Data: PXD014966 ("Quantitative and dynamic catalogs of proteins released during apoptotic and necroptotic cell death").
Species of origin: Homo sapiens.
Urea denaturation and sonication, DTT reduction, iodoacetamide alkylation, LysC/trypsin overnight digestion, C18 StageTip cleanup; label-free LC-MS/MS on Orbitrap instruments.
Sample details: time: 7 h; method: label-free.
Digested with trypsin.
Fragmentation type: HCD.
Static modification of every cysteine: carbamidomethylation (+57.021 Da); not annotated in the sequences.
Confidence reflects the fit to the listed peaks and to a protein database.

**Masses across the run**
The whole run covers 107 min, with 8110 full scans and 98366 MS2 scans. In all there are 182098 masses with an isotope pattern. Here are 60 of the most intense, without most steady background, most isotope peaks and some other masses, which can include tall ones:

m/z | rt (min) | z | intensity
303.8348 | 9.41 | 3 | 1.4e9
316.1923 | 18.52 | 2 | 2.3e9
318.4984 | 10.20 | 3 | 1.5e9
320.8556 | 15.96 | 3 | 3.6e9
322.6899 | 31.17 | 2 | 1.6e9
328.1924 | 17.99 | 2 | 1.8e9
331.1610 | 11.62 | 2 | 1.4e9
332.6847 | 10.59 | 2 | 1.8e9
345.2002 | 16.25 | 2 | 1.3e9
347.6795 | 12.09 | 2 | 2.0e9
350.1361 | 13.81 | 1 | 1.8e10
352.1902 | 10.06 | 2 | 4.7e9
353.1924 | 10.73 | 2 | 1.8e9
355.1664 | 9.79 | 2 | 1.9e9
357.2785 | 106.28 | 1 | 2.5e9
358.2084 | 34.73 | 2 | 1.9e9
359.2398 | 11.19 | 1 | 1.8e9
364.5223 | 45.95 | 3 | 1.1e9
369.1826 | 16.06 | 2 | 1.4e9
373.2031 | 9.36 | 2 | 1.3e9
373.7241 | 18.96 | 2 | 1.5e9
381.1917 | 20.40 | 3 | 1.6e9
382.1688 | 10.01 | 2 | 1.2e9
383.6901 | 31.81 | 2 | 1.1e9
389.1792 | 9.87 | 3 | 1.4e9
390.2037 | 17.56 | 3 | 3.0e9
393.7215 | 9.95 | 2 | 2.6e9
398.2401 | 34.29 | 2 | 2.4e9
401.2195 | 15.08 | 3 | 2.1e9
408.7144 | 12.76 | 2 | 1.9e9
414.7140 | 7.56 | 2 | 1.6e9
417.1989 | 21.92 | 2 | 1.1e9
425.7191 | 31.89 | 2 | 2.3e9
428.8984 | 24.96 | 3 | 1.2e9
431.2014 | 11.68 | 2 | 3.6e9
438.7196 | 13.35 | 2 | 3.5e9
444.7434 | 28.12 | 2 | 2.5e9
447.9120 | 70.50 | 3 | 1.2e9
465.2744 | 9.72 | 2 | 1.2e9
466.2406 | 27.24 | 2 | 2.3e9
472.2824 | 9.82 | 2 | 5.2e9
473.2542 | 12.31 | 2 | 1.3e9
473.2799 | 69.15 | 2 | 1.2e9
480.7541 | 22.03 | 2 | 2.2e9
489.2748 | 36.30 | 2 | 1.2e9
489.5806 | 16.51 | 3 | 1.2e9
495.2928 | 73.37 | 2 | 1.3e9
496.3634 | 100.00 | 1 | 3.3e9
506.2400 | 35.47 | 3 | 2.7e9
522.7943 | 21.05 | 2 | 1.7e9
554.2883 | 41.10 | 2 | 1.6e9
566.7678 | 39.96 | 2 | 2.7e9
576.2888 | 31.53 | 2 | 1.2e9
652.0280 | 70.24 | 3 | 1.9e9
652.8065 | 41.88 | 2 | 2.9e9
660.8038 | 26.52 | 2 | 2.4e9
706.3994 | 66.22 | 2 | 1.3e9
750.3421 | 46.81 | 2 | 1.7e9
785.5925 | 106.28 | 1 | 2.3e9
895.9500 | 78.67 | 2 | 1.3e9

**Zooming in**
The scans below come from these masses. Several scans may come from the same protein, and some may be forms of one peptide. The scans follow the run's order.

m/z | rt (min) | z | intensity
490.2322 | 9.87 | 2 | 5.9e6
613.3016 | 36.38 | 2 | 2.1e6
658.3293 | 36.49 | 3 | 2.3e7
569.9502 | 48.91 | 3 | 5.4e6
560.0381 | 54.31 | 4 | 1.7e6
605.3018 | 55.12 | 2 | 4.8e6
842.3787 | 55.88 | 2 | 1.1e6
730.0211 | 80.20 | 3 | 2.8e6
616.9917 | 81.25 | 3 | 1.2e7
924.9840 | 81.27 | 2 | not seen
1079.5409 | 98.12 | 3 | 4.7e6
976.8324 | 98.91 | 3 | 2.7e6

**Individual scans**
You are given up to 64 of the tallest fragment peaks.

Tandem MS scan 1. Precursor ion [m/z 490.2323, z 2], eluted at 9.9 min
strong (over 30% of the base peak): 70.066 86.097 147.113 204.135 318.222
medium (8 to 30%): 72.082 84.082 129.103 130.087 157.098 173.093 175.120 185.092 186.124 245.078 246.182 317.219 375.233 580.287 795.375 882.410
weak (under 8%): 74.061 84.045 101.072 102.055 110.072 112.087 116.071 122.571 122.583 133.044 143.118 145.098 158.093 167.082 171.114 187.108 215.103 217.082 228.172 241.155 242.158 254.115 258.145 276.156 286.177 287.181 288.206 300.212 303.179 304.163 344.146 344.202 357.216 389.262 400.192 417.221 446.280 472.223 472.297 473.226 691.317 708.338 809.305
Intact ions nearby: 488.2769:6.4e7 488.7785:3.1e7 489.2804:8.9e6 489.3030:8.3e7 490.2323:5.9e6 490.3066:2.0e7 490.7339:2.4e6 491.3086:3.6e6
Peptide matches:
  PSSQYNQR [99%]
From: Rho GTPase-activating protein 4 (ARHGAP4, P98171)
Ion assignments: imm(P) at 70.066; imm(Q-NH3) at 84.045; imm(Q) at 101.072; imm(R-NH3) at 112.087; a2 at 157.098; y1-NH3 at 158.093; b2-H2O at 167.082; y1 at 175.120; b2 at 185.092; b3-H2O at 254.115; y2 at 303.179; y3-NH3 at 400.192; y3 at 417.221; y4 at 580.287; y5-NH3 at 691.317; y5 at 708.338; y6 at 795.375; y7 at 882.410

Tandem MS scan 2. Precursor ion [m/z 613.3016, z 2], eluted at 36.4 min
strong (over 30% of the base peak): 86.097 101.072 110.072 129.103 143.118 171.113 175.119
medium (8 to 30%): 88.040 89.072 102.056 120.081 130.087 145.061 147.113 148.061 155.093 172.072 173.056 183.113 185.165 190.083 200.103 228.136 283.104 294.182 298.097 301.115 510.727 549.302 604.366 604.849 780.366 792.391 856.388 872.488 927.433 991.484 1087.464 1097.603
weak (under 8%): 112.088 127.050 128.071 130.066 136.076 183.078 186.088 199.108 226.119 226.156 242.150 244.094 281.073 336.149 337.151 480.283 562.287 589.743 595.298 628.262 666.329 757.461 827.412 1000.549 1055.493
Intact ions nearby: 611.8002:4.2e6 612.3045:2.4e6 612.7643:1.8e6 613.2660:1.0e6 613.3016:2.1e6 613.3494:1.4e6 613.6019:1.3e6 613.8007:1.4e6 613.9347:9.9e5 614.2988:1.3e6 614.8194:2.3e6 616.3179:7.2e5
Peptide matches:
  AVAQNM(ox)DSVFK [90%]
From: Rho GTPase-activating protein 4 (ARHGAP4, P98171)
Ion assignments: imm(D) at 88.040; imm(Q) at 101.072; imm(F) at 120.081; y1-H2O at 129.103; y1-NH3 at 130.087; a2 at 143.118; y1 at 147.113; b2 at 171.113; b3 at 242.150; y2 at 294.182; y4 at 480.283; y7-CH4SO at 792.391; y7 at 856.388; y9-CH4SO at 991.484; y9 at 1055.493

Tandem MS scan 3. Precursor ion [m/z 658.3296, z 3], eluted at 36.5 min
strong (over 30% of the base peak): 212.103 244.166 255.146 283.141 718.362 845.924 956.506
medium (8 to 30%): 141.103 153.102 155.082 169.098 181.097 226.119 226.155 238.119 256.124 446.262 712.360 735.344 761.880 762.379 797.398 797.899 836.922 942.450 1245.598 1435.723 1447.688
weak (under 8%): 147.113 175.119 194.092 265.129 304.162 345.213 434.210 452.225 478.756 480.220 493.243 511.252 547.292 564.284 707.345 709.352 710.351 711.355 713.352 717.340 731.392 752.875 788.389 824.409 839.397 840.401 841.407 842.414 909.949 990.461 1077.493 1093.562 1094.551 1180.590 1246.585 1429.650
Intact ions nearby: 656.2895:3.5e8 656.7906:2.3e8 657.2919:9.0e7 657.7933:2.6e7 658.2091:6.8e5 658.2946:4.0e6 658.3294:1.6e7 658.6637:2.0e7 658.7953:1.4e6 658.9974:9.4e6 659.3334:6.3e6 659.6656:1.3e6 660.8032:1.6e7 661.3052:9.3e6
Peptide matches:
  GPGAPASPSASHPQGLDTTPK [99%]
From: Rho GTPase-activating protein 4 (ARHGAP4, P98171)
Ion assignments: internal-AP-CO at 141.103; y1 at 147.113; b2 at 155.082; internal-AP at 169.098; b3-H2O at 194.092; b3 at 212.103; internal-PQ at 226.119; y2-H2O at 226.155; y2 at 244.166; a4 at 255.146; b4-H2O at 265.129; b4 at 283.141; y3 at 345.213; y4 at 446.262; y9^2 at 478.756; internal-PSASH at 480.220; internal-PQGLD at 511.252; y14-H2O^2 at 709.352; y14^2 at 718.362; y7 at 731.392; y15-H2O^2 at 752.875; y15^2 at 761.880; y15^2 M+1 at 762.379; y16-H2O^2 at 788.389; y16^2 at 797.398; y16^2 M+1 at 797.899; y17-H2O^2 at 836.922; y17^2 at 845.924; y19^2 at 909.949; y9 at 956.506; y10 at 1093.562; y11 at 1180.590; y14 at 1435.723

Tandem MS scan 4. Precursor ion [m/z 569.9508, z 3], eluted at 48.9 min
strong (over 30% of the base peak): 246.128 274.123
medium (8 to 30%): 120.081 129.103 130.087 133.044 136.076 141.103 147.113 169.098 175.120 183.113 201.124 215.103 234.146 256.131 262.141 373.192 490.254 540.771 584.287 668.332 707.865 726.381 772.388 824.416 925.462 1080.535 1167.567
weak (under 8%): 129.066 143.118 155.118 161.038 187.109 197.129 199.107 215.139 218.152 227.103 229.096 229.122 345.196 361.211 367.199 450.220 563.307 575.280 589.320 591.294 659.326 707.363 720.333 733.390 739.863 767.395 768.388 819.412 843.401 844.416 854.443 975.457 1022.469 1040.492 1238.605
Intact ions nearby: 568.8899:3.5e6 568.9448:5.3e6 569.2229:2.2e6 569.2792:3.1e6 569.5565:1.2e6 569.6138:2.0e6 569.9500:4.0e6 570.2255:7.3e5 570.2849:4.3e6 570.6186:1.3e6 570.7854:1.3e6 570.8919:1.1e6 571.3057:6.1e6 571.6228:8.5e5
Peptide matches:
  CLVPASPEQHVEVDK [99%]
From: Rho GTPase-activating protein 4 (ARHGAP4, P98171)
Ion assignments: y1-H2O at 129.103; y1-NH3 at 130.087; a1 at 133.044; internal-PA-CO at 141.103; y1 at 147.113; internal-PA at 169.098; internal-VD-CO at 187.109; internal-VP at 197.129; internal-PE-CO at 199.107; internal-VD at 215.103; internal-PE at 227.103; a2 at 246.128; internal-PAS at 256.131; y2 at 262.141; b2 at 274.123; a3 at 345.196; y3 at 361.211; b3 at 373.192; y4 at 490.254; y9^2 at 540.771; y10-H2O^2 at 575.280; y10^2 at 584.287; y5 at 589.320; internal-PEQHV at 591.294; y12-H2O^2 at 659.326; y12^2 at 668.332; b7-H2O at 707.363; internal-PEQHVE at 720.333; y6 at 726.381; y7 at 854.443; y9 at 1080.535; y10 at 1167.567; y11 at 1238.605

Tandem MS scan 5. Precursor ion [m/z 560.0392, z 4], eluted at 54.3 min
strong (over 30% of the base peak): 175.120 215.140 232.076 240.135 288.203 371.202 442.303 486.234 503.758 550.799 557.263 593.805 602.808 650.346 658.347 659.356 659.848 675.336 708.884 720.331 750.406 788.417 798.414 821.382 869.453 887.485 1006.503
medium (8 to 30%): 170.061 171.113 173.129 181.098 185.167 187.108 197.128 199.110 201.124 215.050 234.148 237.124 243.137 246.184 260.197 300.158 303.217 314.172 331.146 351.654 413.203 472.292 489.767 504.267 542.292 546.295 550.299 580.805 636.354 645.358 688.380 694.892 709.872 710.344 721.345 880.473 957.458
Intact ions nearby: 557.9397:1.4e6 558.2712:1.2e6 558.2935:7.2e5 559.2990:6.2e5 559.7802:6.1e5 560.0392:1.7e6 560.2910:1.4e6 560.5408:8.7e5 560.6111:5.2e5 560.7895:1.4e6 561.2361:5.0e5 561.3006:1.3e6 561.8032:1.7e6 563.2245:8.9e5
Peptide matches:
  RGLLQDDAHPTLVTYADHSK [99%]
From: N(6)-adenosine-methyltransferase catalytic subunit METTL3 (METTL3, Q86U44)
Ion assignments: y2 at 234.148; y3 at 371.202; y4 at 486.234; b9^2 at 503.758; y5 at 557.263; b11-H2O^2 at 593.805; b11^2 at 602.808; b12-H2O^2 at 650.346; b12^2 at 659.356; y18^3 at 675.336; b13^2 at 708.884; y6 at 720.331; b14-H2O^2 at 750.406; b7 at 798.414; y7 at 821.382; b8 at 869.453; b9 at 1006.503

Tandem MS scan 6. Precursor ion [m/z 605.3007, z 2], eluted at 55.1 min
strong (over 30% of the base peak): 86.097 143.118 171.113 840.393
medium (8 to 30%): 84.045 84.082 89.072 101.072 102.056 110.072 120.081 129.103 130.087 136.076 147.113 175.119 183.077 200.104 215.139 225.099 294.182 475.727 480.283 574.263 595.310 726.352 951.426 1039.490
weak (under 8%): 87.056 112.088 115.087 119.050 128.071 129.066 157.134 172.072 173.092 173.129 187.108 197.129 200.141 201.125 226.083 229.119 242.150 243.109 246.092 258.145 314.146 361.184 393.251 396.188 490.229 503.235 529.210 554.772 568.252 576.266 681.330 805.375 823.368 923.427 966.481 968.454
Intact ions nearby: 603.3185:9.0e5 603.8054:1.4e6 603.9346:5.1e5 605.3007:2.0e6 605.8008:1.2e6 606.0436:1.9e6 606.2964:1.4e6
Compared with scan 2, the neutral mass is about 16.00 Da lighter. Recurring here: that scan's b2, b3, y1, y2 and y4. Moved by the same mass: scan 2's y7 to 840.393, y9 to 1039.490.
Peptide matches:
  AVAQNMDSVFK [99%]
From: Rho GTPase-activating protein 4 (ARHGAP4, P98171)
Ion assignments: imm(Q-NH3) at 84.045; imm(K-NH3) at 84.082; imm(N) at 87.056; imm(Q) at 101.072; imm(F) at 120.081; y1-H2O at 129.103; y1-NH3 at 130.087; a2 at 143.118; y1 at 147.113; b2 at 171.113; internal-SV at 187.108; internal-AQ at 200.104; b3 at 242.150; internal-QN at 243.109; internal-NM at 246.092; y2 at 294.182; internal-AQN at 314.146; y3 at 393.251; y8-H2O^2 at 475.727; y4 at 480.283; y5 at 595.310; y6 at 726.352; y7-NH3 at 823.368; y7 at 840.393; y8-NH3 at 951.426; y8 at 968.454; y9 at 1039.490

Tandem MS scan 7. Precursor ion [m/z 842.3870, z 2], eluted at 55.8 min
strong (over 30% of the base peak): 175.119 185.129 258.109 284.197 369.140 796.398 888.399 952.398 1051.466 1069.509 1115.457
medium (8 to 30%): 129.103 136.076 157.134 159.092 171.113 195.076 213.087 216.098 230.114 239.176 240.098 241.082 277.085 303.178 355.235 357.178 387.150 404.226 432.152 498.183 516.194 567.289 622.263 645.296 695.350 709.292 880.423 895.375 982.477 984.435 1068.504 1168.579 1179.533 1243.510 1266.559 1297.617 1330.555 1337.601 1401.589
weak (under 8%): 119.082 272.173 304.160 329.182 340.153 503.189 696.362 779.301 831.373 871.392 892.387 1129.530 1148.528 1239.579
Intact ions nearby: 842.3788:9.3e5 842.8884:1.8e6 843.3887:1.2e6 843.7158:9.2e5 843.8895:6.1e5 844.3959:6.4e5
Peptide matches:
  EEQEVSWTQYTQR [95%]
From: Rho GTPase-activating protein 4 (ARHGAP4, P98171)
Ion assignments: imm(Y) at 136.076; imm(W) at 159.092; y1 at 175.119; b2-H2O at 241.082; y2 at 303.178; internal-QEV at 357.178; b3-H2O at 369.140; b3 at 387.150; y3 at 404.226; b4-H2O at 498.183; b4 at 516.194; y4 at 567.289; y5 at 695.350; y6 at 796.398; y7 at 982.477; y8 at 1069.509; y9 at 1168.579; y10 at 1297.617

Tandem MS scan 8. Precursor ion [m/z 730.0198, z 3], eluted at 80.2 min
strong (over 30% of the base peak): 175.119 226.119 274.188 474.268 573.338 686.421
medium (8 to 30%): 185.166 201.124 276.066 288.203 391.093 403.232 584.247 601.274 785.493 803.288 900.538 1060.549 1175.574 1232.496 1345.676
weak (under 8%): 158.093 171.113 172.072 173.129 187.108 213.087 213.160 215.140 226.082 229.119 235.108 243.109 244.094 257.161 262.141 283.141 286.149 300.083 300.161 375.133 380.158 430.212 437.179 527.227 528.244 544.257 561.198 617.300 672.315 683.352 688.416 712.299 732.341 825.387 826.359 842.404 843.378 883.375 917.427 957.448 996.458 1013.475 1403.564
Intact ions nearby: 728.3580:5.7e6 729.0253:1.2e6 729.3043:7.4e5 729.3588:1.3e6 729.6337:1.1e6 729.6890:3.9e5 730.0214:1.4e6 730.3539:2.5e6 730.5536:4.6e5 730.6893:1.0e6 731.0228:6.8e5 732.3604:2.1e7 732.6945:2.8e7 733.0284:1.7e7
Peptide matches:
  GNPQGFNQGLDCDVIVAEVR [99%]
From: N(6)-adenosine-methyltransferase catalytic subunit METTL3 (METTL3, Q86U44)
Ion assignments: y1-NH3 at 158.093; internal-GL at 171.113; b2 at 172.072; y1 at 175.119; internal-VI-CO at 185.166; internal-LD-CO at 201.124; internal-VI at 213.160; internal-PQ at 226.119; internal-LD at 229.119; internal-NQ at 243.109; y2-NH3 at 257.161; y2 at 274.188; internal-DC at 276.066; internal-PQG at 283.141; internal-CDV at 375.133; b4-NH3 at 380.158; internal-DCD at 391.093; y3 at 403.232; internal-PQGF at 430.212; b5-NH3 at 437.179; y4 at 474.268; internal-PQGFN at 544.257; y5 at 573.338; b6-NH3 at 584.247; b6 at 601.274; internal-PQGFNQ at 672.315; y6 at 686.421; y7 at 785.493; b8 at 843.378; b9-NH3 at 883.375; b10-NH3 at 996.458; b10 at 1013.475; y9 at 1060.549; y10 at 1175.574; y12 at 1345.676; b13 at 1403.564

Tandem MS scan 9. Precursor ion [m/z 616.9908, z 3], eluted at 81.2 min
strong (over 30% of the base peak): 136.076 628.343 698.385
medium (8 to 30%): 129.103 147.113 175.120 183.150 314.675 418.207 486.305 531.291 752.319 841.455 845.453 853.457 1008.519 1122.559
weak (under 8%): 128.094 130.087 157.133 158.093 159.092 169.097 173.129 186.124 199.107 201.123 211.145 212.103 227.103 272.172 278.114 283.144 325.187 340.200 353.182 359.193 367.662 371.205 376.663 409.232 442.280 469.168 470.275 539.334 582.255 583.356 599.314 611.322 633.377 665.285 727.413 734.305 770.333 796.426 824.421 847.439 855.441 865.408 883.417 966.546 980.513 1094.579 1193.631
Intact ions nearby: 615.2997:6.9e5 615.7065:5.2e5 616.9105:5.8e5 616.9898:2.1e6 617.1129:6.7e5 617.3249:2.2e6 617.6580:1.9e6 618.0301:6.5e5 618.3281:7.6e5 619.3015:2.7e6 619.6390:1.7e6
Peptide matches:
  VRDVLDFYNVPIQDR [99%]
From: Large ribosomal subunit protein mL50 (MRPL50, Q8N5N7)
Ion assignments: imm(Y) at 136.076; y1-NH3 at 158.093; y1 at 175.120; internal-PI-CO at 183.150; internal-PI at 211.145; internal-YN at 278.114; y5^2 at 314.675; b3 at 371.205; y3 at 418.207; a4 at 442.280; b4 at 470.275; y4 at 531.291; b5 at 583.356; b10^2 at 611.322; y5 at 628.343; b6 at 698.385; y6 at 727.413; y7-NH3 at 824.421; y7 at 841.455; b7 at 845.453; b8 at 1008.519; b9 at 1122.559

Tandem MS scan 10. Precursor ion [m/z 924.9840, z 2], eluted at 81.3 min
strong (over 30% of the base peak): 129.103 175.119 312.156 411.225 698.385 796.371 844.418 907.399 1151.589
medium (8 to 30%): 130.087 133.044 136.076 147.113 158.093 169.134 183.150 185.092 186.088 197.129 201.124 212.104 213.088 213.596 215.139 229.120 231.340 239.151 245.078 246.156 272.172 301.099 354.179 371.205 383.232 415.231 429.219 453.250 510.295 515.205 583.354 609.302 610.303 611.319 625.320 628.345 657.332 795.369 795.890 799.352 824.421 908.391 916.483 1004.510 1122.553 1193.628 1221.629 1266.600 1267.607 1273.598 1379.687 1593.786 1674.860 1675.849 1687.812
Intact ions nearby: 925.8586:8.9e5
The same neutral mass as scan 9, at another charge and at about the same time. Shared peaks include scan 9's b3, b5, b6, b9, b10^2, y1 and y5.
Peptide matches:
  VRDVLDFYNVPIQDR [99%]
From: Large ribosomal subunit protein mL50 (MRPL50, Q8N5N7)
Ion assignments: imm(Y) at 136.076; y1-NH3 at 158.093; y1 at 175.119; b2-NH3 at 239.151; b3-NH3 at 354.179; b3 at 371.205; b4-NH3 at 453.250; b5 at 583.354; b10^2 at 611.319; y5 at 628.345; b6 at 698.385; y7-NH3 at 824.421; parent-NH3^2 at 916.483; y8 at 1004.510; b9 at 1122.553; y9 at 1151.589; a10 at 1193.628; b10 at 1221.629; y10 at 1266.600; y10 M+1 at 1267.607; y11 at 1379.687; y13 at 1593.786; b14 at 1674.860

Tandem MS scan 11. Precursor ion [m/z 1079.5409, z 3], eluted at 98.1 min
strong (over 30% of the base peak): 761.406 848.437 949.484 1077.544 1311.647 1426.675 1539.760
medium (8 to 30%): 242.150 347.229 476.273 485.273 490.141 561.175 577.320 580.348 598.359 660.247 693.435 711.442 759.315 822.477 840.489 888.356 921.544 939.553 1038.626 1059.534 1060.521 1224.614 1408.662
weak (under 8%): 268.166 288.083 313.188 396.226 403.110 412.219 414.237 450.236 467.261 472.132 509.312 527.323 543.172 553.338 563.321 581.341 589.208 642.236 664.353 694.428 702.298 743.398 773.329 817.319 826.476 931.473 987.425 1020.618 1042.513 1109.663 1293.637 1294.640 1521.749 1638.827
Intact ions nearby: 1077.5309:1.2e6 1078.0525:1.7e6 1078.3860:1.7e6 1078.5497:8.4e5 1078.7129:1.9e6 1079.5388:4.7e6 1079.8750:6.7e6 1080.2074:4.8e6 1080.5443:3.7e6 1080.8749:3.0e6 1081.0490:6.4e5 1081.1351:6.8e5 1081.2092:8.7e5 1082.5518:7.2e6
Peptide matches:
  ATLQALLEVVASDDGDVLDSFQTSPSTESLK [99%]
From: Rho GTPase-activating protein 4 (ARHGAP4, P98171)
Ion assignments: internal-LQ at 242.150; b3-H2O at 268.166; internal-DDG at 288.083; internal-LQA at 313.188; y3 at 347.229; b4-H2O at 396.226; internal-DDGD at 403.110; b4 at 414.237; b5-H2O at 467.261; y4 at 476.273; b5 at 485.273; y5 at 577.320; b6-H2O at 580.348; b6 at 598.359; y6 at 664.353; b7-H2O at 693.435; b7 at 711.442; y7-H2O at 743.398; y7 at 761.406; b8-H2O at 822.477; b8 at 840.489; y8 at 848.437; b9-H2O at 921.544; y9-H2O at 931.473; b9 at 939.553; y9 at 949.484; b10-H2O at 1020.618; b10 at 1038.626; y10-H2O at 1059.534; y10-NH3 at 1060.521; y10 at 1077.544; b11 at 1109.663; y11 at 1224.614; y12-H2O at 1293.637; y12-H2O M+1 at 1294.640; y12 at 1311.647; y13-H2O at 1408.662; y13 at 1426.675; y14-H2O at 1521.749; y14 at 1539.760; y15 at 1638.827

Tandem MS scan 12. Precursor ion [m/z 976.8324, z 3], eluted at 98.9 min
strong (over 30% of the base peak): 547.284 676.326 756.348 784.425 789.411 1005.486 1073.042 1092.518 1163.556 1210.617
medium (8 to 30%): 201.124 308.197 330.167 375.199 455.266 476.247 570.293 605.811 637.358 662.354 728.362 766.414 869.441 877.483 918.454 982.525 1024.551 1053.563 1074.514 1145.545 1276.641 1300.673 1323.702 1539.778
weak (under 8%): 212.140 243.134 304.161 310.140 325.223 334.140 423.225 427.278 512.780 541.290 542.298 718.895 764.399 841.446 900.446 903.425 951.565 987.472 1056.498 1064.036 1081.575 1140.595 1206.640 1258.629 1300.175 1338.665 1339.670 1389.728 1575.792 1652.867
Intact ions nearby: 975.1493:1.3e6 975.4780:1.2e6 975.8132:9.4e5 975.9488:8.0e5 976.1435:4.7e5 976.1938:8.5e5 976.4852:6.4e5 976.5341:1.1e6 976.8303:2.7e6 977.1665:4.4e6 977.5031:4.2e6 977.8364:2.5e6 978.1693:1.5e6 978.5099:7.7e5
Peptide matches:
  SLEPPLFPPDLFGELLASSELEATAER [99%]
From: Rho GTPase-activating protein 4 (ARHGAP4, P98171)
Ion assignments: b2 at 201.124; internal-LE at 243.134; y2 at 304.161; internal-PPL at 308.197; internal-PPD at 310.140; b3 at 330.167; internal-FGE at 334.140; y3 at 375.199; internal-PPDL at 423.225; internal-PPLF at 455.266; y4 at 476.247; y5 at 547.284; internal-PPDLF at 570.293; b6 at 637.358; y6 at 676.326; b7-H2O at 766.414; b7 at 784.425; y7 at 789.411; y8-H2O at 900.446; y8 at 918.454; y9-H2O at 987.472; y9 at 1005.486; y20-H2O^2 at 1064.036; y20^2 at 1073.042; y10-H2O at 1074.514; y10 at 1092.518; y11-H2O at 1145.545; y11 at 1163.556; b11 at 1206.640; y12-H2O at 1258.629; y12 at 1276.641; y24^2 at 1300.175; y24^2 M+1 at 1300.673; y13 at 1389.728; b14 at 1539.778; y15 at 1575.792; b15 at 1652.867

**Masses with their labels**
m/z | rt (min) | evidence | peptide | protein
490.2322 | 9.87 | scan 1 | PSSQYNQR | ARHGAP4
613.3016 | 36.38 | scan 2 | AVAQNM(ox)DSVFK | ARHGAP4
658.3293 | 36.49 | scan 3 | GPGAPASPSASHPQGLDTTPK | ARHGAP4
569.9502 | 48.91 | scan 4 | CLVPASPEQHVEVDK | ARHGAP4
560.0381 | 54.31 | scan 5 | RGLLQDDAHPTLVTYADHSK | METTL3
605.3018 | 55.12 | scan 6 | AVAQNMDSVFK | ARHGAP4
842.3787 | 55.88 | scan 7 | EEQEVSWTQYTQR | ARHGAP4
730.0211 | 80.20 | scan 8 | GNPQGFNQGLDCDVIVAEVR | METTL3
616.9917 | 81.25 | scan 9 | VRDVLDFYNVPIQDR | MRPL50
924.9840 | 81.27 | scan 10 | VRDVLDFYNVPIQDR | MRPL50
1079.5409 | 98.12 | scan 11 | ATLQALLEVVASDDGDVLDSFQTSPSTESLK | ARHGAP4
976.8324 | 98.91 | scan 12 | SLEPPLFPPDLFGELLASSELEATAER | ARHGAP4

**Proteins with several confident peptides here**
- Scans 1, 2, 3, 4, 6, 7, 11 and 12: 7 peptides of Rho GTPase-activating protein 4 (ARHGAP4, P98171). These scans cover residues 385-415, 474-486, 496-503, 587-613, 855-880 and 924-944 of its 946 residues.
- Scans 5 and 8: 2 peptides of N(6)-adenosine-methyltransferase catalytic subunit METTL3 (METTL3, Q86U44). These scans cover residues 133-152 and 489-508 of its 580 residues.